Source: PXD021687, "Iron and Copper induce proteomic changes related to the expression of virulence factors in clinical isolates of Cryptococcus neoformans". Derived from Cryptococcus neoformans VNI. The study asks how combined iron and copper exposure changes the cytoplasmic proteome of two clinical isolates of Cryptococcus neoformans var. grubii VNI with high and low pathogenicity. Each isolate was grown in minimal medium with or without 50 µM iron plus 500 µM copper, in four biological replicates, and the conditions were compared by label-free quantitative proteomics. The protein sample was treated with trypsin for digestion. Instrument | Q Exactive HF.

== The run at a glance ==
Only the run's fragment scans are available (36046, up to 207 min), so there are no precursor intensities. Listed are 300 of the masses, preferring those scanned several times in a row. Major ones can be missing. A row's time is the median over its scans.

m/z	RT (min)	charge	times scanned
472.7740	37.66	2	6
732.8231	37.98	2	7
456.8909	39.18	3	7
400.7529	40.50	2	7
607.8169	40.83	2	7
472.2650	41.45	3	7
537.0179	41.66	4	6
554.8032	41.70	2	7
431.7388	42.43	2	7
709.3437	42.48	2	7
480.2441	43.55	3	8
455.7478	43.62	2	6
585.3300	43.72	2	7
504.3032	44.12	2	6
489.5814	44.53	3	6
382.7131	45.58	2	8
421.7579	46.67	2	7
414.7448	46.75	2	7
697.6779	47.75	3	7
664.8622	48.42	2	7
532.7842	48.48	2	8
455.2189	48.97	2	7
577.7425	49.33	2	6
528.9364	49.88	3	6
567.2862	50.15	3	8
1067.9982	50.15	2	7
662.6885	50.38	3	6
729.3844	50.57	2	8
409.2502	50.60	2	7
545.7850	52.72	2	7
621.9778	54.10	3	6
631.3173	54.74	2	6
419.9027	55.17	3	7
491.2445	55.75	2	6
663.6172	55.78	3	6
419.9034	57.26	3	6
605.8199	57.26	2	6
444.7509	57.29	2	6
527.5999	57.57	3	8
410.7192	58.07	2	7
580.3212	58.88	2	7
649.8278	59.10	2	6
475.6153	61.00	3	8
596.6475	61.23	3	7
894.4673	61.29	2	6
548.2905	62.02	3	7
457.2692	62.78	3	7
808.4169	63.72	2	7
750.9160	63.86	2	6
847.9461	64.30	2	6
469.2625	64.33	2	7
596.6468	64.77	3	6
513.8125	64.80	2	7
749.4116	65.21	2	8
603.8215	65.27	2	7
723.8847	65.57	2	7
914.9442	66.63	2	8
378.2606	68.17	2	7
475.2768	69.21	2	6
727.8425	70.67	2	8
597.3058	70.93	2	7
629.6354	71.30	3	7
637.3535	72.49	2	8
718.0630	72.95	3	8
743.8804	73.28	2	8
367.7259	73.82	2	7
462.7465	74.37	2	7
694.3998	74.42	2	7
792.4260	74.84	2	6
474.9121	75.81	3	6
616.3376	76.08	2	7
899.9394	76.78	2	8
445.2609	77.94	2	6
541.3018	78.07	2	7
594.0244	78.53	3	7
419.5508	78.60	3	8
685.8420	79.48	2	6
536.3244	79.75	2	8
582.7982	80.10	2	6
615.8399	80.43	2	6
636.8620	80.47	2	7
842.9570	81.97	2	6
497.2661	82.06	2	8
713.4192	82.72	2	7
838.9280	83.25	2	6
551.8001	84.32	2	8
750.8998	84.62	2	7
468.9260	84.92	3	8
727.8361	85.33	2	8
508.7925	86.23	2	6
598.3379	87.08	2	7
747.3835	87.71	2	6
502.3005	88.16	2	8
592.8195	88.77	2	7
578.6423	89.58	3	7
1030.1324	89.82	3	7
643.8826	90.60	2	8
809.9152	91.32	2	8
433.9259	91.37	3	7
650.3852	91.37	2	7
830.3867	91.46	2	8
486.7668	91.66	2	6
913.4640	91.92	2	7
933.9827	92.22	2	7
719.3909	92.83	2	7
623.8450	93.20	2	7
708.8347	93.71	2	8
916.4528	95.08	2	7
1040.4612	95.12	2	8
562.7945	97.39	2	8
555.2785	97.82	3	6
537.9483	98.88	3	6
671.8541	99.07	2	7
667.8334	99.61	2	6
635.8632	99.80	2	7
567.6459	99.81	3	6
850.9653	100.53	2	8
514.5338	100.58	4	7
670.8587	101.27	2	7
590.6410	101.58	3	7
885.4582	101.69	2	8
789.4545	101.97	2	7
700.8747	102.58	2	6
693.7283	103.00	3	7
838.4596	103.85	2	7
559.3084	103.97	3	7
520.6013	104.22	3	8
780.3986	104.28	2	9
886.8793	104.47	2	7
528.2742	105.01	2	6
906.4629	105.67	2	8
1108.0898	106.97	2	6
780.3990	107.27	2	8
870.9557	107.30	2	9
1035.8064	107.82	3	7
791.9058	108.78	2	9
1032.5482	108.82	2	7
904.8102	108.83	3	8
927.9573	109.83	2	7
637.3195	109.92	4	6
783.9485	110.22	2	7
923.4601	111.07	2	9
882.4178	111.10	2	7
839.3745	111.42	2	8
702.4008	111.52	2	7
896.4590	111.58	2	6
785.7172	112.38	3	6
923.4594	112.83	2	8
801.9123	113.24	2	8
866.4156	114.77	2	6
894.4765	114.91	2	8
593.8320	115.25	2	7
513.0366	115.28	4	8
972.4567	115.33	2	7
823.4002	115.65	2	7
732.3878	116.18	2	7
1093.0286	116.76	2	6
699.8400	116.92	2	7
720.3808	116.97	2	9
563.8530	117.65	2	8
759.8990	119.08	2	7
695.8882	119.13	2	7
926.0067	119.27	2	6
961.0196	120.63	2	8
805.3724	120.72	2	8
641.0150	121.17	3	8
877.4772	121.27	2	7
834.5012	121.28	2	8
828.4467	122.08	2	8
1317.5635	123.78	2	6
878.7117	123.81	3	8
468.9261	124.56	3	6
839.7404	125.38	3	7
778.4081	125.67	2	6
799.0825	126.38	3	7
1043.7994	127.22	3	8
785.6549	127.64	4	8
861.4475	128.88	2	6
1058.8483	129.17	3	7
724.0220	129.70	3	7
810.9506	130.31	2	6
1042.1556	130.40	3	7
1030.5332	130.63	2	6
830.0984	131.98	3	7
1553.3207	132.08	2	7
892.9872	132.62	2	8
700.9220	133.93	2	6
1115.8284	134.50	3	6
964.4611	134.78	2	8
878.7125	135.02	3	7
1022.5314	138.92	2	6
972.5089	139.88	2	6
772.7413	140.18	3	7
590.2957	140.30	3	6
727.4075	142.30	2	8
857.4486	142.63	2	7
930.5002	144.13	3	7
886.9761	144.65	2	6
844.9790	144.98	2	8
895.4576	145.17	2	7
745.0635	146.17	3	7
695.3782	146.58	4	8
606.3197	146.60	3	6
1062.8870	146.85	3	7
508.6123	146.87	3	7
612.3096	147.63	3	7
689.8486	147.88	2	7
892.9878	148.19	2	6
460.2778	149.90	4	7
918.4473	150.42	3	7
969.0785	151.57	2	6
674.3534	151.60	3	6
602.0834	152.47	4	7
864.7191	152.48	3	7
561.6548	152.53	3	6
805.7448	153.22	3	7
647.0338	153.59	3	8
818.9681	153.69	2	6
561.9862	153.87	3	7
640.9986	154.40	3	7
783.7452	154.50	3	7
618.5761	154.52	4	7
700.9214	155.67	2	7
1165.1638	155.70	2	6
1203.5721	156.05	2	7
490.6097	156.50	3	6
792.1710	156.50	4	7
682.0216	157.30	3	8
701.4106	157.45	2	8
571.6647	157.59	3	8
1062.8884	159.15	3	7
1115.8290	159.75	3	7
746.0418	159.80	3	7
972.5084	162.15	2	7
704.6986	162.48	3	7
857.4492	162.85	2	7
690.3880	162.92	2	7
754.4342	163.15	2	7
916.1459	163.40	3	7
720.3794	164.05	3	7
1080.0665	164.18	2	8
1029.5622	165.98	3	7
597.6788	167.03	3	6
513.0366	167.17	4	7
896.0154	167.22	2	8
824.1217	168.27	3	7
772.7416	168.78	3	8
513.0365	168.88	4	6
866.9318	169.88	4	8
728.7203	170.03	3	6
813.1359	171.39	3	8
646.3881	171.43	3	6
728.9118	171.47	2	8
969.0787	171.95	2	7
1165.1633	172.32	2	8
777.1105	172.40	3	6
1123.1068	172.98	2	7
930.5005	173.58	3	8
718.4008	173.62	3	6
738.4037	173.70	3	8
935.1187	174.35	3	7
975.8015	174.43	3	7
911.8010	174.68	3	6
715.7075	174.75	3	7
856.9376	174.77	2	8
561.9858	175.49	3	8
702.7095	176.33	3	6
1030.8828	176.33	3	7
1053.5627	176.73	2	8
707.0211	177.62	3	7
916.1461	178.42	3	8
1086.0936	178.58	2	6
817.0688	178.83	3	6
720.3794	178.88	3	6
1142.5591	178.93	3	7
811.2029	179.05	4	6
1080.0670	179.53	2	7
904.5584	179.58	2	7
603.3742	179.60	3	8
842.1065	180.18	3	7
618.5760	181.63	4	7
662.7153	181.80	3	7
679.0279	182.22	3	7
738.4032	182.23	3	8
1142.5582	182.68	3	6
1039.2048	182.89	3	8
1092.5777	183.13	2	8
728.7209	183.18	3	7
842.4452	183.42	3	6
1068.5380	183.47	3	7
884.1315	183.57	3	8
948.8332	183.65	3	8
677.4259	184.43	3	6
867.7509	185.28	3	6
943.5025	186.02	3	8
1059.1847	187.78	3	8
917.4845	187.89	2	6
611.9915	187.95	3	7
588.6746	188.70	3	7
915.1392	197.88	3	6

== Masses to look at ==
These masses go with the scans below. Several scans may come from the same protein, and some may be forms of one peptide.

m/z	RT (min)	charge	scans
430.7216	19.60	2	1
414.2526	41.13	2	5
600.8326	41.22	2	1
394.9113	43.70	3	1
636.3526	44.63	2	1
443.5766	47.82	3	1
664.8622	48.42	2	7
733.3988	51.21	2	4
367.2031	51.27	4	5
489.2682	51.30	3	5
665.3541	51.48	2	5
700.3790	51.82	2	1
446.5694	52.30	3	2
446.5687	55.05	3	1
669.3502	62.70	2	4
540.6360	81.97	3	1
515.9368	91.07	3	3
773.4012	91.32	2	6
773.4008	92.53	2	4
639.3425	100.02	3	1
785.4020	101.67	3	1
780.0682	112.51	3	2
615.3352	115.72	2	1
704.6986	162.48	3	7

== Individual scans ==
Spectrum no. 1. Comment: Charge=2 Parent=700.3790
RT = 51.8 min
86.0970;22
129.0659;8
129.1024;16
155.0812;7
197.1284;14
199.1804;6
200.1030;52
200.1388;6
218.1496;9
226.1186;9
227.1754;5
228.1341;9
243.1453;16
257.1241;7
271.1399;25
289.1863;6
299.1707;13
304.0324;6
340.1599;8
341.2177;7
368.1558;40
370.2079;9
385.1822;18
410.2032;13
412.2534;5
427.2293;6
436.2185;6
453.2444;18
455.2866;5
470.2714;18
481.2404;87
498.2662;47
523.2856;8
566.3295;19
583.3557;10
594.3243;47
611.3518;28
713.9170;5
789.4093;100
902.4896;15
Annotated peaks: y2 218.1496 | y3 289.1863 | y9 789.4093 | y10 902.4896 | b2 129.0659 | b3 200.1030 | b4 271.1399 | b5 385.1822 | b6 498.2662 | b7 611.3518 | y2-H2O 200.1388 | b5-NH3 368.1558 | b6-NH3 481.2404 | b7-NH3 594.3243 | a4 243.1453 | a6 470.2714 | a7 583.3557 | int II-CO 199.1804 | int II 227.1754 | int NI 228.1341 | int AAN 257.1241 | int ANI 299.1707 | int NII 341.2177 | int AANI 370.2079 | int ANII 412.2534 | immonium L/I 86.0970
Rank 1: GAAANIIPSSTGAAKA (99%)

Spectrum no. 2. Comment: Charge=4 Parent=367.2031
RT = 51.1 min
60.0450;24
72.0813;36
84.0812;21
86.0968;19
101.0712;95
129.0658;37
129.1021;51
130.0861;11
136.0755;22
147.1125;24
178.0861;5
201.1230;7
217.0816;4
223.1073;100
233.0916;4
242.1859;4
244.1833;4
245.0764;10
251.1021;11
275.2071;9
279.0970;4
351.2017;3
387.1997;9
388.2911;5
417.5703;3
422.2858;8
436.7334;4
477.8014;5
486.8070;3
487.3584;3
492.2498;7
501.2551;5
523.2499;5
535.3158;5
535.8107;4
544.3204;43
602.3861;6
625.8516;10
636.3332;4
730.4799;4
Annotated peaks: y1 147.1125 | y2 275.2071 | y3 388.2911 | y4 487.3584 | y4++ 244.1833 | y5 602.3861 | y6 730.4799 | y7++ 422.2858 | y8++ 486.8070 | y9++ 544.3204 | y10++ 625.8516 | y10+++ 417.5703 | b2 129.0658 | y1-H2O 129.1021 | y1-NH3 130.0861 | y8-H2O++ 477.8014 | y9-H2O++ 535.3158 | y9-NH3++ 535.8107 | a2 101.0712 | int DE-CO 217.0816 | int SY-CO 223.1073 | int SY-H2O 233.0916 | int IK 242.1859 | int DE 245.0764 | int SY 251.1021 | int YD 279.0970 | immonium S 60.0450 | immonium V 72.0813 | immonium K-NH3 84.0812 | immonium L/I 86.0968 | immonium Y 136.0755
Rank 1: GASYDEIKDVIKK (99%)

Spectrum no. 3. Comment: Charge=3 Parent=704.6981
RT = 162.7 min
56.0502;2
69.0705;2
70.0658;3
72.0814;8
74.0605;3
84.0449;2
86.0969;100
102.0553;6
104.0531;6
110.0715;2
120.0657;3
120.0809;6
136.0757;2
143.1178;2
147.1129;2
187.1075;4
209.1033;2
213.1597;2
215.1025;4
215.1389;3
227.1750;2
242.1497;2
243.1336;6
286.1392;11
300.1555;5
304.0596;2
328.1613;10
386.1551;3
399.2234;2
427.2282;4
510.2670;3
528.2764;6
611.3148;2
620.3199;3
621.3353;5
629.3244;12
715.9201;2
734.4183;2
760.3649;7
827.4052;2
Annotated peaks: y1 120.0657 | y3 328.1613 | y4 427.2282 | y5 528.2764 | y6 629.3244 | y7 760.3649 | b2 213.1597 | b7 827.4052 | b11++ 620.3199 | y1-H2O 102.0553 | y5-H2O 510.2670 | y6-H2O 611.3148 | int HA 209.1033 | int TI 215.1389 | int II 227.1750 | int IE 243.1336 | int IEG 300.1555 | immonium V 72.0814 | immonium T 74.0605 | immonium E-H2O 84.0449 | immonium L/I 86.0969 | immonium M 104.0531 | immonium H 110.0715 | immonium F 120.0809
Rank 1: VIHDNFTIIEGLMTTVHAT (99%)

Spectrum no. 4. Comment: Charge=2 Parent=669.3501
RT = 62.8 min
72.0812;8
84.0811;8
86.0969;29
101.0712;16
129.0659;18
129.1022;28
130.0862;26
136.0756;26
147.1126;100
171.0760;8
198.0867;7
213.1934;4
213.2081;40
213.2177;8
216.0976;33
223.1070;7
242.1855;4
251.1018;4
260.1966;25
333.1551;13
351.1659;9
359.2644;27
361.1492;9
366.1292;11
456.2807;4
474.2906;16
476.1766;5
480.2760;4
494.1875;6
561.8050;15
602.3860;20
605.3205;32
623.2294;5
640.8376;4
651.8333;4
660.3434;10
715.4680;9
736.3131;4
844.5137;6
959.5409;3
Against scan 2, this peptide measures about 128.10 Da lighter. The peaks in common include that scan's b2 and y1. Moved by the same mass, divided by the ion's charge: scan 2's y3 to 260.1966 (y2 here), y4 to 359.2644 (y3 here), y5 to 474.2906 (y4 here), y6 to 602.3860 (y5 here), y9++ to 480.2760 (y8++ here).
Annotated peaks: y1 147.1126 | y2 260.1966 | y3 359.2644 | y4 474.2906 | y5 602.3860 | y6 715.4680 | y7 844.5137 | y8 959.5409 | y8++ 480.2760 | y9++ 561.8050 | y10++ 605.3205 | y11++ 640.8376 | b2 129.0659 | b3 216.0976 | b5 494.1875 | b6 623.2294 | b7 736.3131 | y1-H2O 129.1022 | y1-NH3 130.0862 | y2-H2O 242.1855 | y4-H2O 456.2807 | b3-H2O 198.0867 | b4-H2O 361.1492 | b5-H2O 476.1766 | a2 101.0712 | precursor-H2O++ 660.3434 | int SY-CO 223.1070 | int SY 251.1018 | int SYD 366.1292 | immonium V 72.0812 | immonium K-NH3 84.0811 | immonium L/I 86.0969 | immonium Y 136.0756
Rank 1: GASYDEIKDVIK (99%)

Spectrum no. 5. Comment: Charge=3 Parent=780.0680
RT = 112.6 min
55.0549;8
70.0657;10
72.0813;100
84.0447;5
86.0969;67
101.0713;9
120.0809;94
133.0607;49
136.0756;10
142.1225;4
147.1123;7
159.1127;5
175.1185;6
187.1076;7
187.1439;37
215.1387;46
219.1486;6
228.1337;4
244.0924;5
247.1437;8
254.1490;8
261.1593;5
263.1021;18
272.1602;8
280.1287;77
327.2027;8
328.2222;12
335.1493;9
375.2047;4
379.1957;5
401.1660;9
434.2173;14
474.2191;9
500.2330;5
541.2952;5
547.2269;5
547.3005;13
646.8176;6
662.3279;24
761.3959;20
Annotated peaks: y1 175.1185 | y2 335.1493 | y3 434.2173 | y4 547.3005 | y5 662.3279 | y6 761.3959 | b2 215.1387 | b3 272.1602 | b12++ 646.8176 | b3-H2O 254.1490 | a2 187.1439 | int VS-CO 159.1127 | int VS 187.1076 | int PTSD 401.1660 | int PTSDV 500.2330 | immonium P 70.0657 | immonium V 72.0813 | immonium L/I 86.0969 | immonium F 120.0809
Rank 1: LTGMSFRVPTSDVSVVDLVC[Carbamidomethyl]R (90%)

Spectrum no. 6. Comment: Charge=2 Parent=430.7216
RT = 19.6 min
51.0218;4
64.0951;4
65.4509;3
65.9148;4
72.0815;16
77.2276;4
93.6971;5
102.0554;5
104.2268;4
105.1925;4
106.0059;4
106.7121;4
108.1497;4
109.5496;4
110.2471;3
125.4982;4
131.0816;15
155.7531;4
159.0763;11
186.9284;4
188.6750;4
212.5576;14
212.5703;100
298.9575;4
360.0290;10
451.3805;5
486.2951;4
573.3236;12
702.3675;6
Annotated peaks: y4 486.2951 | y5 573.3236 | y6 702.3675 | b2 159.0763 | a2 131.0816 | immonium E 102.0554
Rank 1: ASESPELK (90%)

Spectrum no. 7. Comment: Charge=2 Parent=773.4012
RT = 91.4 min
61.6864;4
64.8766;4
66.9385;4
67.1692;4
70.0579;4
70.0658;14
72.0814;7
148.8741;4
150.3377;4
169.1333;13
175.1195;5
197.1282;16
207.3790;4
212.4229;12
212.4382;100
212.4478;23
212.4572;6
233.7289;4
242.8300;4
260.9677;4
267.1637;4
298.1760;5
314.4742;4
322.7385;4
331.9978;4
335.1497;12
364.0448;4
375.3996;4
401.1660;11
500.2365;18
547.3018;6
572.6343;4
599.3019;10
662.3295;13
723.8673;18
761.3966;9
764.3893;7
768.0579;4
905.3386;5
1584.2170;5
Against scan 5, the neutral mass is about 792.39 Da lighter. The peaks in common include scan 5's y1, y2, y4, y5 and y6.
Annotated peaks: y1 175.1195 | y2 335.1497 | y4 547.3018 | y5 662.3295 | y6 761.3966 | y13++ 723.8673 | b2 197.1282 | b3 298.1760 | b5 500.2365 | b6 599.3019 | a2 169.1333 | precursor-H2O++ 764.3893 | int PTSD 401.1660 | immonium P 70.0658 | immonium V 72.0814
Rank 1: VPTSDVSVVDLVC[Carbamidomethyl]R (99%)

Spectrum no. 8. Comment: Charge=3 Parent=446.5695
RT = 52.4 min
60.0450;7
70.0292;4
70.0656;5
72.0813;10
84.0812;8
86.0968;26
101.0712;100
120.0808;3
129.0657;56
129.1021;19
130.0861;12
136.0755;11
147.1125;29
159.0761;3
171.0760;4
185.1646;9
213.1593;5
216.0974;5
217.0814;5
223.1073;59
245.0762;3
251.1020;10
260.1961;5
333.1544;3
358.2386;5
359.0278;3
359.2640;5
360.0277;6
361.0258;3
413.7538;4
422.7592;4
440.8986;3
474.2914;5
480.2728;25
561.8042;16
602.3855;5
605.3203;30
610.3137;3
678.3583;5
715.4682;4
The same neutral mass as scan 4, in a different charge state, but 10 min earlier. Recurring here: that scan's y2, y3, y4, y5, y6, y8++, y9++ and y10++.
Annotated peaks: y1 147.1125 | y2 260.1961 | y3 359.2640 | y4 474.2914 | y5 602.3855 | y6 715.4682 | y6++ 358.2386 | y7++ 422.7592 | y8++ 480.2728 | y9++ 561.8042 | y10++ 605.3203 | b2 129.0657 | b3 216.0974 | y1-H2O 129.1021 | y1-NH3 130.0861 | y7-H2O++ 413.7538 | a2 101.0712 | int AS 159.0761 | int VI-CO 185.1646 | int VI 213.1593 | int DE-CO 217.0814 | int SY-CO 223.1073 | int DE 245.0762 | int SY 251.1020 | immonium S 60.0450 | immonium V 72.0813 | immonium K-NH3 84.0812 | immonium L/I 86.0968 | immonium Y 136.0755
Rank 1: GASYDEIKDVIK (99%)

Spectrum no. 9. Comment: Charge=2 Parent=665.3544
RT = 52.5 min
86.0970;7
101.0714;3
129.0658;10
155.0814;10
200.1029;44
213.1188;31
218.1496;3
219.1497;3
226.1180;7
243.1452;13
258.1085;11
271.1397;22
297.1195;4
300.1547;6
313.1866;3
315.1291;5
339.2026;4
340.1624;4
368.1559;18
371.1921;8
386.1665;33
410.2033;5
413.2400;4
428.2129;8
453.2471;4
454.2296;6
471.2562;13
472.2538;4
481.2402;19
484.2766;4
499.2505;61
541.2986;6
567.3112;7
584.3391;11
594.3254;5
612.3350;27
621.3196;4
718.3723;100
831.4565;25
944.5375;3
Compared with scan 1, the neutral mass is about 70.05 Da lighter. The peaks in common include scan 1's b2, b3 and b4.
Annotated peaks: y2 218.1496 | y7 621.3196 | y8 718.3723 | y9 831.4565 | y10 944.5375 | b2 129.0658 | b3 200.1029 | b4 271.1397 | b5 386.1665 | b6 499.2505 | b7 612.3350 | b5-H2O 368.1559 | b6-H2O 481.2402 | b7-H2O 594.3254 | a2 101.0714 | a4 243.1452 | a6 471.2562 | a7 584.3391 | int AAN[Deamidated] 258.1085 | int AN[Deamidated]I 300.1547 | int AAN[Deamidated]I 371.1921 | int AN[Deamidated]II 413.2400 | immonium L/I 86.0970
Rank 1: GAAAN[Deamidated]IIPSSTGAAK (99%)

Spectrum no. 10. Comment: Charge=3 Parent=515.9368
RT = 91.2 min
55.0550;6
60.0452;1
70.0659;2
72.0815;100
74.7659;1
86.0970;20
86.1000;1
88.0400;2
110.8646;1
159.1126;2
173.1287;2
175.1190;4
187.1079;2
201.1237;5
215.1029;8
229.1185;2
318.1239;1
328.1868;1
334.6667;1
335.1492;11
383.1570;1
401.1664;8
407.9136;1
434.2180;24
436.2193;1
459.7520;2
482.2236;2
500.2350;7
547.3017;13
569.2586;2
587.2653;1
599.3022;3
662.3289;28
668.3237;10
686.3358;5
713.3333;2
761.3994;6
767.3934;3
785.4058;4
The same neutral mass as scan 7, in a different charge state and at about the same time. Shared peaks include that scan's b5, b6, y1, y2, y4, y5 and y6.
Annotated peaks: y1 175.1190 | y2 335.1492 | y3 434.2180 | y4 547.3017 | y5 662.3289 | y6 761.3994 | b5 500.2350 | b6 599.3022 | b7 686.3358 | b8 785.4058 | y2-NH3 318.1239 | b5-H2O 482.2236 | b7-H2O 668.3237 | b8-H2O 767.3934 | int VS-CO 159.1126 | int VS 187.1079 | int DL-CO 201.1237 | int DV 215.1029 | int DL 229.1185 | int VDL 328.1868 | int PTSD 401.1664 | int PTSDVS 587.2653 | immonium S 60.0452 | immonium P 70.0659 | immonium V 72.0815 | immonium L/I 86.0970 | immonium D 88.0400
Rank 1: VPTSDVSVVDLVC[Carbamidomethyl]R (99%)

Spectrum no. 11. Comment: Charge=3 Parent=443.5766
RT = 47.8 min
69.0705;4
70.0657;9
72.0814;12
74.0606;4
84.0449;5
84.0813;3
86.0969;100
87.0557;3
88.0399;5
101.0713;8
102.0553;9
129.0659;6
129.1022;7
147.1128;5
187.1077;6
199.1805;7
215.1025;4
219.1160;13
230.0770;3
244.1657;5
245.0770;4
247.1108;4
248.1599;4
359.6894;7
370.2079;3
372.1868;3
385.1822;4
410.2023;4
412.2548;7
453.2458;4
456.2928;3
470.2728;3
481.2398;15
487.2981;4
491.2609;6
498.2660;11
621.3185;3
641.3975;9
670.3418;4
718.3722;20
Against scan 9, this peptide measures about 0.99 Da lighter. The peaks in common include scan 9's b2, y7 and y8. Moved by the same mass: scan 9's b5 to 385.1822, b6 to 498.2660.
Annotated peaks: y1 147.1128 | y1++ 74.0606 | y7 621.3185 | y8 718.3722 | y8++ 359.6894 | b2 129.0659 | b5 385.1822 | b6 498.2660 | y1-H2O 129.1022 | b6-NH3 481.2398 | a2 101.0713 | a6 470.2728 | int AANI 370.2079 | int ANII 412.2548 | immonium P 70.0657 | immonium K-NH3 84.0813 | immonium L/I 86.0969 | immonium N 87.0557
Rank 1: GAAANIIPSSTGAAK (90%)

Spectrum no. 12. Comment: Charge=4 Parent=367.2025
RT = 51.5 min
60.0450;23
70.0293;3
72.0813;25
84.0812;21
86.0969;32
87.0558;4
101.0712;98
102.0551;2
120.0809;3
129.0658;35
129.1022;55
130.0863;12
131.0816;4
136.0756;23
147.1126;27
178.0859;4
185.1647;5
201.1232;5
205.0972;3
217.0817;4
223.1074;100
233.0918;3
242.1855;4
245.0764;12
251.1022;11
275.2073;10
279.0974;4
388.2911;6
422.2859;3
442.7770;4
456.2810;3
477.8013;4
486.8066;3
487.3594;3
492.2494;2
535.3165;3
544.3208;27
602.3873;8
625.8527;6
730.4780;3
Same precursor as scan 2 and at about the same time. The peaks in common include that scan's y3, y4, y5, y6, y7++, y8++, y9++ and y10++.
Annotated peaks: y1 147.1126 | y2 275.2073 | y3 388.2911 | y4 487.3594 | y5 602.3873 | y6 730.4780 | y7++ 422.2859 | y8++ 486.8066 | y9++ 544.3208 | y10++ 625.8527 | b2 129.0658 | y1-H2O 129.1022 | y1-NH3 130.0863 | y8-H2O++ 477.8013 | y9-H2O++ 535.3165 | a2 101.0712 | int DE-CO 217.0817 | int SY-CO 223.1074 | int SY-H2O 233.0918 | int IK 242.1855 | int DE 245.0764 | int SY 251.1022 | int YD 279.0974 | int IKDV 456.2810 | immonium S 60.0450 | immonium V 72.0813 | immonium K-NH3 84.0812 | immonium L/I 86.0969 | immonium E 102.0551 | immonium Y 136.0756
Rank 1: GASYDEIKDVIKK (99%)

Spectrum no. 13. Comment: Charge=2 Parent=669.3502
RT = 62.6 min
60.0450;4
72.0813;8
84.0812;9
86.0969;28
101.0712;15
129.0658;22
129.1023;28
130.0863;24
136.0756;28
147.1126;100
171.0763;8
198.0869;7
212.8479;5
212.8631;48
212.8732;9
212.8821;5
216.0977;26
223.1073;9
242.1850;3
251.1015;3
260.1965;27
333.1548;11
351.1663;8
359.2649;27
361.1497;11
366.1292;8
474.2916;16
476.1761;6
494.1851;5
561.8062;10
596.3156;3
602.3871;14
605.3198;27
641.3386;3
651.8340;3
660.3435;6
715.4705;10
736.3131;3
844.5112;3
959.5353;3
Same precursor as scan 4 and at about the same time. Recurring here: scan 4's y3, y4, y5, y6, y7, y8, y9++ and y10++.
Annotated peaks: y1 147.1126 | y2 260.1965 | y3 359.2649 | y4 474.2916 | y5 602.3871 | y6 715.4705 | y7 844.5112 | y8 959.5353 | y9++ 561.8062 | y10++ 605.3198 | b2 129.0658 | b3 216.0977 | b5 494.1851 | b7 736.3131 | y1-H2O 129.1023 | y1-NH3 130.0863 | y2-H2O 242.1850 | y10-H2O++ 596.3156 | b3-H2O 198.0869 | b4-H2O 361.1497 | b5-H2O 476.1761 | a2 101.0712 | precursor-H2O++ 660.3435 | int SY-CO 223.1073 | int SY 251.1015 | int SYD 366.1292 | immonium S 60.0450 | immonium V 72.0813 | immonium K-NH3 84.0812 | immonium L/I 86.0969 | immonium Y 136.0756
Rank 1: GASYDEIKDVIK (99%)

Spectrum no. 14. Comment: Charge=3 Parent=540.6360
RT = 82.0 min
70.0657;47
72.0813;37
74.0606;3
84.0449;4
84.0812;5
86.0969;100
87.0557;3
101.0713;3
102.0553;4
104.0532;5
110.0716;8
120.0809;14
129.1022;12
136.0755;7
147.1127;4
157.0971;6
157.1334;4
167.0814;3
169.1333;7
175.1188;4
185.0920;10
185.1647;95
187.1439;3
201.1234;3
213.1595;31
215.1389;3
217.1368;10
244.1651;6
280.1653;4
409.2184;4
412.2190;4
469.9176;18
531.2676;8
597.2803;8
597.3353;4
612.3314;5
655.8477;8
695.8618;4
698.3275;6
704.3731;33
Annotated peaks: y1 175.1188 | y3 409.2184 | y5 597.2803 | y6 698.3275 | y11++ 612.3314 | y12++ 655.8477 | y13++ 704.3731 | y13+++ 469.9176 | b2 213.1595 | y13-NH3++ 695.8618 | b12-H2O++ 597.3353 | a2 185.1647 | int PS-CO 157.0971 | int PS-H2O 167.0814 | int PS 185.0920 | int LT-CO 187.1439 | int SL 201.1234 | int LT 215.1389 | int PSLN 412.2190 | immonium P 70.0657 | immonium V 72.0813 | immonium T 74.0606 | immonium K-NH3 84.0812 | immonium L/I 86.0969 | immonium N 87.0557 | immonium M 104.0532 | immonium F 120.0809
Rank 1: VIPSLNGKLTGMSFR (99%)

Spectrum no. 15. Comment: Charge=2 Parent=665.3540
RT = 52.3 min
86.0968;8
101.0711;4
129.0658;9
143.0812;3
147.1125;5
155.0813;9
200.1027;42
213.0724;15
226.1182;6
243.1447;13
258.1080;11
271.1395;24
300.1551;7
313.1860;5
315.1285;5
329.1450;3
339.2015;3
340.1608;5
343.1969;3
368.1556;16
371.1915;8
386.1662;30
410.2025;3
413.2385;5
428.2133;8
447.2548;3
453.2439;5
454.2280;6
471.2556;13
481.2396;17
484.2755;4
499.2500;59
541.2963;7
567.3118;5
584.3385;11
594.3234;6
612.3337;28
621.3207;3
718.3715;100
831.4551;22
The same precursor as scan 9 and at about the same time. The peaks in common include scan 9's b3, b4, b5, b6, b7, y7, y8 and y9.
Annotated peaks: y1 147.1125 | y5 447.2548 | y7 621.3207 | y8 718.3715 | y9 831.4551 | b2 129.0658 | b3 200.1027 | b4 271.1395 | b5 386.1662 | b6 499.2500 | b7 612.3337 | b5-H2O 368.1556 | b6-H2O 481.2396 | b7-H2O 594.3234 | a2 101.0711 | a4 243.1447 | a6 471.2556 | a7 584.3385 | int AA 143.0812 | int AAN[Deamidated] 258.1080 | int AN[Deamidated]I 300.1551 | int AAAN[Deamidated] 329.1450 | int AAN[Deamidated]I 371.1915 | int AN[Deamidated]II 413.2385 | immonium L/I 86.0968
Rank 1: GAAAN[Deamidated]IIPSSTGAAK (99%)

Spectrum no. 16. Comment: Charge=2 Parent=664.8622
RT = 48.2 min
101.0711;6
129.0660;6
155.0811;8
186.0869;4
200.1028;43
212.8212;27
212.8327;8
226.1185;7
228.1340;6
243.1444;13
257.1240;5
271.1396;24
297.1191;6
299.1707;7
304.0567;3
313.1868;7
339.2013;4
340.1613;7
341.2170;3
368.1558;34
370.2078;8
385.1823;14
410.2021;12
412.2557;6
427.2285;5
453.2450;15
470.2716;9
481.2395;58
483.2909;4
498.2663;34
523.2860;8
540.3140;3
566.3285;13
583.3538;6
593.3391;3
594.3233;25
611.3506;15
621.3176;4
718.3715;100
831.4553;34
The same neutral mass as scan 11, at another charge and at about the same time. Recurring here: that scan's b2, b5, b6, y7 and y8.
Annotated peaks: y7 621.3176 | y8 718.3715 | y9 831.4553 | b2 129.0660 | b3 200.1028 | b4 271.1396 | b5 385.1823 | b6 498.2663 | b7 611.3506 | b5-NH3 368.1558 | b6-NH3 481.2395 | b7-H2O 593.3391 | b7-NH3 594.3233 | a2 101.0711 | a4 243.1444 | a6 470.2716 | a7 583.3538 | int AN 186.0869 | int NI 228.1340 | int AAN 257.1240 | int ANI 299.1707 | int NII 341.2170 | int AANI 370.2078 | int ANII 412.2557
Rank 1: GAAANIIPSSTGAAK (99%)

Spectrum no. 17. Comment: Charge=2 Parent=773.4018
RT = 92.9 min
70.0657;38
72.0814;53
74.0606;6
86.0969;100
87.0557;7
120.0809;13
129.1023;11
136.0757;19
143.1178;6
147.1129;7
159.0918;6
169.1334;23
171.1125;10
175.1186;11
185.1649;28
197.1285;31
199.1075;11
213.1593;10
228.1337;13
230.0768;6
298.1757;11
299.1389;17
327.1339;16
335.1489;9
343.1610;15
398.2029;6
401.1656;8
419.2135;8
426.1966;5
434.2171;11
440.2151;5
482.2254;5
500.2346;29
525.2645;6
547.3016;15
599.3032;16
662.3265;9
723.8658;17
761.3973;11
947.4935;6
The same neutral mass as scan 10, in a different charge state, but 2 min later. Recurring here: scan 10's b5, b6, y1, y2, y3, y4, y5 and y6.
Annotated peaks: y1 175.1186 | y2 335.1489 | y3 434.2171 | y4 547.3016 | y5 662.3265 | y6 761.3973 | y8 947.4935 | y13++ 723.8658 | b2 197.1285 | b3 298.1757 | b5 500.2346 | b6 599.3032 | b5-H2O 482.2254 | a2 169.1334 | int PT-CO 171.1125 | int LV-CO 185.1649 | int PT 199.1075 | int LV 213.1593 | int PTSD 401.1656 | immonium P 70.0657 | immonium V 72.0814 | immonium T 74.0606 | immonium L/I 86.0969
Rank 1: VPTSDVSVVDLVC[Carbamidomethyl]R (99%)

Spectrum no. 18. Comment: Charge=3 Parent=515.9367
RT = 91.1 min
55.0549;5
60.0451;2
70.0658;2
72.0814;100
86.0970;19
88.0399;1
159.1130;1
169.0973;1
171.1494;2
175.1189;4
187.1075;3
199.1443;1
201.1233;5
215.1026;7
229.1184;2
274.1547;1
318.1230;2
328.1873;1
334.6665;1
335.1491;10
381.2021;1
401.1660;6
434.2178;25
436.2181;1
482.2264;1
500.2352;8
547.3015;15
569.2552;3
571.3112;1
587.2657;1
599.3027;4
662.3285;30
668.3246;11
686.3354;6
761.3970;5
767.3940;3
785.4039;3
The same precursor as scan 10 and at about the same time. Shared peaks include that scan's b7, b8, y1, y2, y3, y4, y5 and y6.
Annotated peaks: y1 175.1189 | y2 335.1491 | y3 434.2178 | y4 547.3015 | y4++ 274.1547 | y5 662.3285 | y6 761.3970 | y6++ 381.2021 | b5 500.2352 | b6 599.3027 | b7 686.3354 | b8 785.4039 | y2-NH3 318.1230 | b5-H2O 482.2264 | b7-H2O 668.3246 | b8-H2O 767.3940 | a6 571.3112 | int VS-CO 159.1130 | int VS-H2O 169.0973 | int VV-CO 171.1494 | int VS 187.1075 | int VV 199.1443 | int DL-CO 201.1233 | int DV 215.1026 | int DL 229.1184 | int VDL 328.1873 | int PTSD 401.1660 | int PTSDVS 587.2657 | immonium S 60.0451 | immonium P 70.0658 | immonium V 72.0814 | immonium L/I 86.0970 | immonium D 88.0399
Rank 1: VPTSDVSVVDLVC[Carbamidomethyl]R (99%)

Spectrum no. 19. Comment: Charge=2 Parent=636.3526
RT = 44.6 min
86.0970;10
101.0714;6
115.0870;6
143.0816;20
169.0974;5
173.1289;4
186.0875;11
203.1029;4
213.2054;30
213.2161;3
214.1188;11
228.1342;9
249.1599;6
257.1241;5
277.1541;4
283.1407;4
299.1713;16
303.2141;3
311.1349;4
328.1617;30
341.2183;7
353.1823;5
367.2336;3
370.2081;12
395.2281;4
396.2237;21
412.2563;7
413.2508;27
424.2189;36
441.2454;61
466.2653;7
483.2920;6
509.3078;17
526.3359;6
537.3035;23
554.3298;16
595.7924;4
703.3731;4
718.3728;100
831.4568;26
Relative to scan 11, this peptide measures about 57.02 Da lighter. The peaks in common include that scan's y8. Shifted by that mass: scan 11's b5 to 328.1617 (b4 here), b6 to 441.2454 (b5 here).
Annotated peaks: y8 718.3728 | y9 831.4568 | b2 143.0816 | b3 214.1188 | b4 328.1617 | b5 441.2454 | b6 554.3298 | b4-NH3 311.1349 | b5-NH3 424.2189 | b6-NH3 537.3035 | a2 115.0870 | a5 413.2508 | a6 526.3359 | int AN 186.0875 | int NI 228.1342 | int AAN 257.1241 | int ANI 299.1713 | int NII 341.2183 | int AANI 370.2081 | int ANII 412.2563 | immonium L/I 86.0970
Rank 1: AAANIIPSSTGAAK (80%)

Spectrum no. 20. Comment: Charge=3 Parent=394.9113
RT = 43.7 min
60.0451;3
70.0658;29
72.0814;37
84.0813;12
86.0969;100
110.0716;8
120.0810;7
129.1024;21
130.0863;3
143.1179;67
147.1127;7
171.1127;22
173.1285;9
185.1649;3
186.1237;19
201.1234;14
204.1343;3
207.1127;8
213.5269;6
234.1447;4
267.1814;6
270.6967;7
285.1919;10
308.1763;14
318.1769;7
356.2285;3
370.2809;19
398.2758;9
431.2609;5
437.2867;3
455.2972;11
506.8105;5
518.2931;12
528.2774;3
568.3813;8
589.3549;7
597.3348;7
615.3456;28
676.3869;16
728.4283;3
Annotated peaks: y1 147.1127 | y2 204.1343 | y3 318.1769 | y4 431.2609 | y5 518.2931 | y6 615.3456 | y6++ 308.1763 | y7 728.4283 | y10++ 506.8105 | b2 171.1127 | b4 356.2285 | b5 455.2972 | b6 568.3813 | y1-H2O 129.1024 | y1-NH3 130.0863 | y2-H2O 186.1237 | y6-H2O 597.3348 | b5-H2O 437.2867 | a2 143.1179 | int SL-CO 173.1285 | int SL 201.1234 | int VGK 285.1919 | int GKVI 398.2758 | immonium S 60.0451 | immonium P 70.0658 | immonium V 72.0814 | immonium K-NH3 84.0813 | immonium L/I 86.0969
Rank 1: AVGKVIPSLNGK (99%)

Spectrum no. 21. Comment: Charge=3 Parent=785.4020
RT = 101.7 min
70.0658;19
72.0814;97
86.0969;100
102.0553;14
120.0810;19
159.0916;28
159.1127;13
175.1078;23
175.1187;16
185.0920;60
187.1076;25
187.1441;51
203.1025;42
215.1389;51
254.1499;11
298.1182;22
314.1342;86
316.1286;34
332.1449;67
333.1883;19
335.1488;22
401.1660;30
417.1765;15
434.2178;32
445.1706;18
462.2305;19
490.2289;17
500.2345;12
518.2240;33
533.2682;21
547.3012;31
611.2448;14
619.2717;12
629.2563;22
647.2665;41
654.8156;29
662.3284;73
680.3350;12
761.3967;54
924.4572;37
Compared with scan 5, this peptide measures about 16.00 Da heavier. Recurring here: that scan's b2, y1, y2, y3, y4, y5 and y6. Moved by the same mass, divided by the ion's charge: scan 5's b12++ to 654.8156.
Annotated peaks: y1 175.1187 | y2 335.1488 | y3 434.2178 | y4 547.3012 | y5 662.3284 | y6 761.3967 | b2 215.1389 | b12++ 654.8156 | b3-H2O 254.1499 | a2 187.1441 | int VS-CO 159.1127 | int VS 187.1076 | int PTSD 401.1660 | int PTSDV 500.2345 | immonium P 70.0658 | immonium V 72.0814 | immonium L/I 86.0969 | immonium F 120.0810
Rank 1: LTGM[Oxidation]SFRVPTSDVSVVDLVC[Carbamidomethyl]R (90%)
Further peaks fit a co-eluting peptide: TTEWEPFFAEASR, 2+, precursor 785.86. Ions: b2 203.1025 | b3 332.1449 | y3 333.1883 | y4 462.2305 | b4 518.2240 | y5 533.2682 | b5 647.2665 | y6 680.3350 | y8 924.4572

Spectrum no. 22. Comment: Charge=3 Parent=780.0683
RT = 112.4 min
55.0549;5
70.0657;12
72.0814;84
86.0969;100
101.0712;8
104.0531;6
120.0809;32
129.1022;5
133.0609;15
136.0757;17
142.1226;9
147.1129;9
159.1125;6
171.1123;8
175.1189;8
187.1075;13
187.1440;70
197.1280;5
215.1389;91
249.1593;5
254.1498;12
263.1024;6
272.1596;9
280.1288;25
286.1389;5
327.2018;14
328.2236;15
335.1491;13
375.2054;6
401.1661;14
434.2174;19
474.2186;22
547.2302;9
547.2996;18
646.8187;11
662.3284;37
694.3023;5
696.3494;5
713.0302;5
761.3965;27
The same precursor as scan 5 and at about the same time. The peaks in common include that scan's b3, b12++, y1, y2, y3, y4, y5 and y6.
Annotated peaks: y1 175.1189 | y2 335.1491 | y3 434.2174 | y4 547.2996 | y5 662.3284 | y6 761.3965 | b2 215.1389 | b3 272.1596 | b12++ 646.8187 | b13++ 696.3494 | b2-H2O 197.1280 | b3-H2O 254.1498 | a2 187.1440 | int VS-CO 159.1125 | int VS 187.1075 | int PTS 286.1389 | int PTSD 401.1661 | immonium P 70.0657 | immonium V 72.0814 | immonium L/I 86.0969 | immonium M 104.0531 | immonium F 120.0809
Rank 1: LTGMSFRVPTSDVSVVDLVC[Carbamidomethyl]R (99%)

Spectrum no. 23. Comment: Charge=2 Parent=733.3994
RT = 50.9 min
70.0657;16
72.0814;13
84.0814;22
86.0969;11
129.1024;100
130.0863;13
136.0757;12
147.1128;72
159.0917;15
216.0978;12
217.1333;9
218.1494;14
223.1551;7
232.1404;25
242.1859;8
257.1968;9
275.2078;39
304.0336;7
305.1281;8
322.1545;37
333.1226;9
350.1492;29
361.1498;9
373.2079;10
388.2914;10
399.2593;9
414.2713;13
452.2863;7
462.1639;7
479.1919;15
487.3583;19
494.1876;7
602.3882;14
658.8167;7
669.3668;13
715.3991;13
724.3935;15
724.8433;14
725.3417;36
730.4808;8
Same neutral mass as scan 2, in a different charge state and at about the same time. The peaks in common include scan 2's y1, y2, y3, y4, y5 and y6.
Annotated peaks: y1 147.1128 | y2 275.2078 | y3 388.2914 | y4 487.3583 | y5 602.3882 | y6 730.4808 | y11++ 669.3668 | b3 216.0978 | b5 494.1876 | y1-H2O 129.1024 | y1-NH3 130.0863 | y2-H2O 257.1968 | b4-H2O 361.1498 | precursor-H2O++ 724.3935 | immonium V 72.0814 | immonium K-NH3 84.0814 | immonium L/I 86.0969 | immonium Y 136.0757
Rank 1: GASYDEIKDVIKK (99%)

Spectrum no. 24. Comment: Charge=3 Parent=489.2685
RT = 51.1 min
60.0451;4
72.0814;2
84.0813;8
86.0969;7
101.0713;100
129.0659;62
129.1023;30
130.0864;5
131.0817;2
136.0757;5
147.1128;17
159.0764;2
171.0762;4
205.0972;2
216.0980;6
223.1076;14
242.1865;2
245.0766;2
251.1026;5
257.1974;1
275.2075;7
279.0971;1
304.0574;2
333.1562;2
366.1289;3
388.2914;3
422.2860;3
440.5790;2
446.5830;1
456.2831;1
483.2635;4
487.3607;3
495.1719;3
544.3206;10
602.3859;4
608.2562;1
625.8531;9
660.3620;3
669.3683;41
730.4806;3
The same neutral mass as scan 2, in a different charge state and at about the same time. Shared peaks include that scan's y2, y3, y4, y5, y6, y7++, y9++ and y10++.
Annotated peaks: y1 147.1128 | y2 275.2075 | y3 388.2914 | y4 487.3607 | y5 602.3859 | y6 730.4806 | y7++ 422.2860 | y9++ 544.3206 | y10++ 625.8531 | y11++ 669.3683 | y11+++ 446.5830 | b2 129.0659 | b3 216.0980 | y1-H2O 129.1023 | y1-NH3 130.0864 | y2-H2O 257.1974 | y11-H2O++ 660.3620 | a2 101.0713 | precursor-H2O+++ 483.2635 | int AS-CO 131.0817 | int AS 159.0764 | int SY-CO 223.1076 | int IK 242.1865 | int DE 245.0766 | int SY 251.1026 | int YD 279.0971 | int SYD 366.1289 | int IKDV 456.2831 | int SYDE 495.1719 | immonium S 60.0451 | immonium V 72.0814 | immonium K-NH3 84.0813 | immonium L/I 86.0969 | immonium Y 136.0757
Rank 1: GASYDEIKDVIKK (99%)

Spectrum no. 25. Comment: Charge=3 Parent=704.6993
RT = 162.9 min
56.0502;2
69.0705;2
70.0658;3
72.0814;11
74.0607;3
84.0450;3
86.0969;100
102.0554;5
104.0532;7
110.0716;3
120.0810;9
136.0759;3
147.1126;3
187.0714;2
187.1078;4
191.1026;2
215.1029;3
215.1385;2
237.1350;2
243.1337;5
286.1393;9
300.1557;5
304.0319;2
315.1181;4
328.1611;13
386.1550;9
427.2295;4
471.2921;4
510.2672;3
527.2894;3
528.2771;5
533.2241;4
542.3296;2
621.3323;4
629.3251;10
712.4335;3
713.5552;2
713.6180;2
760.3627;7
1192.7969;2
The same precursor as scan 3 and at about the same time. Shared peaks include scan 3's y3, y4, y5, y6 and y7.
Annotated peaks: y2 191.1026 | y3 328.1611 | y4 427.2295 | y5 528.2771 | y6 629.3251 | y7 760.3627 | b9++ 527.2894 | y1-H2O 102.0554 | y5-H2O 510.2672 | int EG 187.0714 | int TI 215.1385 | int VH 237.1350 | int IE 243.1337 | int IEG 300.1557 | immonium V 72.0814 | immonium T 74.0607 | immonium E-H2O 84.0450 | immonium L/I 86.0969 | immonium M 104.0532 | immonium H 110.0716 | immonium F 120.0810
Rank 1: VIHDNFTIIEGLMTTVHAT (90%)

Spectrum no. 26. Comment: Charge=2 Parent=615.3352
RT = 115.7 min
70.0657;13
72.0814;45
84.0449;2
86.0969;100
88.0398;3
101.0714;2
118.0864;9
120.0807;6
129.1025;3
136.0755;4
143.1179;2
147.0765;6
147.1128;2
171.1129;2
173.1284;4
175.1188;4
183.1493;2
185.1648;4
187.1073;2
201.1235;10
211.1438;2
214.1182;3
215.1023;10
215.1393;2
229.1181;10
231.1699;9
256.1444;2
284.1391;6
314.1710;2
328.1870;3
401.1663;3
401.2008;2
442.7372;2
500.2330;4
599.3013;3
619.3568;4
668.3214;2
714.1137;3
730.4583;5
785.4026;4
Compared with scan 7, this peptide measures about 316.13 Da lighter. Recurring here: scan 7's b5 and b6. Shifted by that mass: that scan's y4 to 231.1699 (y2 here).
Annotated peaks: y1 118.0864 | y2 231.1699 | b5 500.2330 | b6 599.3013 | b8 785.4026 | y3-H2O 328.1870 | b7-H2O 668.3214 | int VS 187.1073 | int DL-CO 201.1235 | int DV 215.1023 | int DL 229.1181 | int VVD 314.1710 | int PTSD 401.1663 | int DVSV 401.2008 | immonium P 70.0657 | immonium V 72.0814 | immonium L/I 86.0969 | immonium D 88.0398
Rank 1: VPTSDVSVVDLV (85%)

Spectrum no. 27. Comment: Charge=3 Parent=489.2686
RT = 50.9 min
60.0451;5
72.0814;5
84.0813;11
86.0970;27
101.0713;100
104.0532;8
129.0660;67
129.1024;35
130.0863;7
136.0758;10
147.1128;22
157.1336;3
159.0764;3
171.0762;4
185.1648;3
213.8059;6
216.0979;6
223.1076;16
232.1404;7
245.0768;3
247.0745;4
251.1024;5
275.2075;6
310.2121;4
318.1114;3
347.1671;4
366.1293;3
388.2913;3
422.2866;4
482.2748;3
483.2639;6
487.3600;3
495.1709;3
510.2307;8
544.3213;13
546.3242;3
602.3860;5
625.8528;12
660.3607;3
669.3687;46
Same neutral mass as scan 23, at another charge and at about the same time. Shared peaks include that scan's b3, y1, y2, y3, y4, y5 and y11++.
Annotated peaks: y1 147.1128 | y2 275.2075 | y3 388.2913 | y4 487.3600 | y5 602.3860 | y7++ 422.2866 | y9++ 544.3213 | y10++ 625.8528 | y11++ 669.3687 | b2 129.0660 | b3 216.0979 | y1-H2O 129.1024 | y1-NH3 130.0863 | y11-H2O++ 660.3607 | a2 101.0713 | precursor-H2O+++ 483.2639 | int AS 159.0764 | int SY-CO 223.1076 | int DE 245.0768 | int SY 251.1024 | int SYD 366.1293 | int SYDE 495.1709 | immonium S 60.0451 | immonium V 72.0814 | immonium K-NH3 84.0813 | immonium L/I 86.0970 | immonium Y 136.0758
Rank 1: GASYDEIKDVIKK (99%)

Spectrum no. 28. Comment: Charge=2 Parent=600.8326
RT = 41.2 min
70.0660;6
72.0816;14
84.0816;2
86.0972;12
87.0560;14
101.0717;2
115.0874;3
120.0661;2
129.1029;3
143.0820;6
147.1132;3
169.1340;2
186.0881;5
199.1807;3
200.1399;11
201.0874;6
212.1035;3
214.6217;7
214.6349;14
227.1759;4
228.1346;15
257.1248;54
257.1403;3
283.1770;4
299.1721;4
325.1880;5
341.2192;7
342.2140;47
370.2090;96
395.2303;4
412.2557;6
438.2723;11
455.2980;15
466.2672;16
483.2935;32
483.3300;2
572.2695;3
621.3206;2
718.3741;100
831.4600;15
Relative to scan 11, the neutral mass is about 128.06 Da lighter. The peaks in common include that scan's y1, y7 and y8. Shifted by that mass: that scan's b5 to 257.1248 (b3 here), b6 to 370.2090 (b4 here).
Annotated peaks: y1 147.1132 | y7 621.3206 | y8 718.3741 | y9 831.4600 | b2 143.0820 | b3 257.1248 | b4 370.2090 | b5 483.2935 | y1-H2O 129.1029 | y2-H2O 200.1399 | b5-NH3 466.2672 | a2 115.0874 | a4 342.2140 | a5 455.2980 | int AN 186.0881 | int II-CO 199.1807 | int II 227.1759 | int NI 228.1346 | int ANI 299.1721 | int NII 341.2192 | int ANII 412.2557 | int NIIP 438.2723 | immonium P 70.0660 | immonium K-NH3 84.0816 | immonium L/I 86.0972 | immonium N 87.0560
Rank 1: AANIIPSSTGAAK (99%)

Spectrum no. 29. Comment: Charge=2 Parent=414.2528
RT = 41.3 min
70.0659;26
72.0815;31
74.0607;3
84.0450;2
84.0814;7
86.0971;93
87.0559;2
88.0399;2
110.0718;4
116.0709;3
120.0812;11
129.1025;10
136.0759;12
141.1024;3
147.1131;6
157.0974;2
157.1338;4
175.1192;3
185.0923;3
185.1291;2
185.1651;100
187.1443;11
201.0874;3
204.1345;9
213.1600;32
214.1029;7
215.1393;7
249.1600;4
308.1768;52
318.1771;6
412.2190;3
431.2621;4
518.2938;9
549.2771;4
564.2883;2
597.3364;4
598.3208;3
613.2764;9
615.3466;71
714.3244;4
Against scan 20, this peptide measures about 355.22 Da lighter. Recurring here: scan 20's y1, y2, y3, y4, y5, y6 and y6++. Moved by the same mass: scan 20's b6 to 213.1600 (b2 here).
Annotated peaks: y1 147.1131 | y2 204.1345 | y3 318.1771 | y4 431.2621 | y5 518.2938 | y6 615.3466 | y6++ 308.1768 | b2 213.1600 | y1-H2O 129.1025 | y6-H2O 597.3364 | y6-NH3 598.3208 | a2 185.1651 | int PS-CO 157.0974 | int PS 185.0923 | int PSLN 412.2190 | immonium P 70.0659 | immonium V 72.0815 | immonium K-NH3 84.0814 | immonium L/I 86.0971 | immonium N 87.0559
Rank 1: VIPSLNGK (99%)

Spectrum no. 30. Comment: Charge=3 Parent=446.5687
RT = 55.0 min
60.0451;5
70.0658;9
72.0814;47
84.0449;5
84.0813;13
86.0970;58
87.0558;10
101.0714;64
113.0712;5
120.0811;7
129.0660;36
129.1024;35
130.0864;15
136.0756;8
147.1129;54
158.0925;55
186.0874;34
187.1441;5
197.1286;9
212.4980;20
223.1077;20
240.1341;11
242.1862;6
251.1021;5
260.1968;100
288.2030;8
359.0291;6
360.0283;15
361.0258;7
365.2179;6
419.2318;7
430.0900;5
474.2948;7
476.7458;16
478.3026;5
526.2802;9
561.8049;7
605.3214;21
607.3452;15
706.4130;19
The same neutral mass as scan 4, at another charge, but 8 min earlier. The peaks in common include that scan's b2, y1, y2, y4, y9++ and y10++.
Annotated peaks: y1 147.1129 | y2 260.1968 | y4 474.2948 | y9++ 561.8049 | y10++ 605.3214 | b2 129.0660 | y1-H2O 129.1024 | y1-NH3 130.0864 | y2-H2O 242.1862 | a2 101.0714 | int SY-CO 223.1077 | int SY 251.1021 | immonium S 60.0451 | immonium V 72.0814 | immonium E-H2O 84.0449 | immonium K-NH3 84.0813 | immonium L/I 86.0970 | immonium Y 136.0756
Rank 1: GASYDEIKDVIK (90%)

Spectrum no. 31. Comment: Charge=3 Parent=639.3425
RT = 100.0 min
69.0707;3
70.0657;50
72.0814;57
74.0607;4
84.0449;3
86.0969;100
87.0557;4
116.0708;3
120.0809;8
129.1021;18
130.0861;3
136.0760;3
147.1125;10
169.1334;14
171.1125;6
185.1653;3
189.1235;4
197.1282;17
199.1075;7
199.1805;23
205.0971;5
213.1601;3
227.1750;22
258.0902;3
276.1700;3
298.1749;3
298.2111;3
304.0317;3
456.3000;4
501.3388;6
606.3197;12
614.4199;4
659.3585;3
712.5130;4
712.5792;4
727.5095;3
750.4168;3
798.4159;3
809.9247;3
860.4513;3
Annotated peaks: y1 147.1125 | y1++ 74.0607 | y11++ 659.3585 | y14++ 809.9247 | y15++ 860.4513 | y16+++ 606.3197 | b2 197.1282 | b3 298.1749 | y1-H2O 129.1021 | y1-NH3 130.0861 | a2 169.1334 | int PT-CO 171.1125 | int LV-CO 185.1653 | int PT 199.1075 | int LV 213.1601 | immonium P 70.0657 | immonium V 72.0814 | immonium E-H2O 84.0449 | immonium L/I 86.0969
Rank 1: VPTSDVSVVDLVC[Carbamidomethyl]RIEK (90%)

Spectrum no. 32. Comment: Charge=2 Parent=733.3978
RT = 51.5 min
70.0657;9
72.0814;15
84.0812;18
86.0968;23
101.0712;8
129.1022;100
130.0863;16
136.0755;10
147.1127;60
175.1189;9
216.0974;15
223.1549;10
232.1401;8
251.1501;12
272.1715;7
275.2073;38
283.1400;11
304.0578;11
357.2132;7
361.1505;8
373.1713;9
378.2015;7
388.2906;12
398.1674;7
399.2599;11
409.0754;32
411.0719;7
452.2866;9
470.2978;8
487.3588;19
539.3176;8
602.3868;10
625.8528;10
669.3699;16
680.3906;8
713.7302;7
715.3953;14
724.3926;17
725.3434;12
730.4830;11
The same neutral mass as scan 12, at another charge and at about the same time. The peaks in common include scan 12's y1, y2, y3, y4, y5, y6 and y10++.
Annotated peaks: y1 147.1127 | y2 275.2073 | y3 388.2906 | y4 487.3588 | y5 602.3868 | y6 730.4830 | y10++ 625.8528 | y11++ 669.3699 | b3 216.0974 | y1-H2O 129.1022 | y1-NH3 130.0863 | b4-H2O 361.1505 | a2 101.0712 | precursor-H2O++ 724.3926 | int IKD 357.2132 | immonium V 72.0814 | immonium K-NH3 84.0812 | immonium L/I 86.0968 | immonium Y 136.0755
Rank 1: GASYDEIKDVIKK (99%)

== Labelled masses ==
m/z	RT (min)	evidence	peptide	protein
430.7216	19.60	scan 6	ASESPELK	Glyceraldehyde-3-phosphate dehydrogenase (J9VRH1)
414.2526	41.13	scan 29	VIPSLNGK	Glyceraldehyde-3-phosphate dehydrogenase (J9VRH1)
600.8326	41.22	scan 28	AANIIPSSTGAAK	Glyceraldehyde-3-phosphate dehydrogenase (J9VRH1)
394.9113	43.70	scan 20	AVGKVIPSLNGK	Glyceraldehyde-3-phosphate dehydrogenase (J9VRH1)
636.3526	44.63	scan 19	AAANIIPSSTGAAK (uncertain)	Glyceraldehyde-3-phosphate dehydrogenase (J9VRH1), if the peptide is right
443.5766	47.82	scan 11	GAAANIIPSSTGAAK	Glyceraldehyde-3-phosphate dehydrogenase (J9VRH1)
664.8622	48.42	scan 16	GAAANIIPSSTGAAK	Glyceraldehyde-3-phosphate dehydrogenase (J9VRH1)
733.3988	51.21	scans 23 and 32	GASYDEIKDVIKK	Glyceraldehyde-3-phosphate dehydrogenase (J9VRH1)
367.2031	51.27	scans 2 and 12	GASYDEIKDVIKK	Glyceraldehyde-3-phosphate dehydrogenase (J9VRH1)
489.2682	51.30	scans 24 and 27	GASYDEIKDVIKK	Glyceraldehyde-3-phosphate dehydrogenase (J9VRH1)
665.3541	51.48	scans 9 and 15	GAAAN[Deamidated]IIPSSTGAAK	Glyceraldehyde-3-phosphate dehydrogenase (J9VRH1)
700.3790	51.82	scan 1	GAAANIIPSSTGAAKA	Glyceraldehyde-3-phosphate dehydrogenase (J9VRH1)
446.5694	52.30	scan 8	GASYDEIKDVIK	Glyceraldehyde-3-phosphate dehydrogenase (J9VRH1)
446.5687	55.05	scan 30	GASYDEIKDVIK	Glyceraldehyde-3-phosphate dehydrogenase (J9VRH1)
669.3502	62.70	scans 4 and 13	GASYDEIKDVIK	Glyceraldehyde-3-phosphate dehydrogenase (J9VRH1)
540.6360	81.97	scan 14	VIPSLNGKLTGMSFR	Glyceraldehyde-3-phosphate dehydrogenase (J9VRH1)
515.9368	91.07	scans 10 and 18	VPTSDVSVVDLVC[Carbamidomethyl]R	Glyceraldehyde-3-phosphate dehydrogenase (J9VRH1)
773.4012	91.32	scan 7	VPTSDVSVVDLVC[Carbamidomethyl]R	Glyceraldehyde-3-phosphate dehydrogenase (J9VRH1)
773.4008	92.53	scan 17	VPTSDVSVVDLVC[Carbamidomethyl]R	Glyceraldehyde-3-phosphate dehydrogenase (J9VRH1)
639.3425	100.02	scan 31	VPTSDVSVVDLVC[Carbamidomethyl]RIEK	Glyceraldehyde-3-phosphate dehydrogenase (J9VRH1)
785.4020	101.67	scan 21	LTGM[Oxidation]SFRVPTSDVSVVDLVC[Carbamidomethyl]R	Glyceraldehyde-3-phosphate dehydrogenase (J9VRH1)
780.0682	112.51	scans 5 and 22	LTGMSFRVPTSDVSVVDLVC[Carbamidomethyl]R	Glyceraldehyde-3-phosphate dehydrogenase (J9VRH1)
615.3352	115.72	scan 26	VPTSDVSVVDLV	Glyceraldehyde-3-phosphate dehydrogenase (J9VRH1)
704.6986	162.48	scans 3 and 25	VIHDNFTIIEGLMTTVHAT	Glyceraldehyde-3-phosphate dehydrogenase (J9VRH1)

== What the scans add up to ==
- Scans 1, 2, 3, 4, 5, 6, 7, 8, 9, 10, 11, 12, 13, 14, 15, 16, 17, 18, 20, 21, 22, 23, 24, 25, 26, 27, 28, 29, 30, 31 and 32: 14 peptides of Glyceraldehyde-3-phosphate dehydrogenase (CNAG_06699, J9VRH1). These scans cover residues 162-180 and 200-271 of its 339 residues. Scan 19 may belong here too.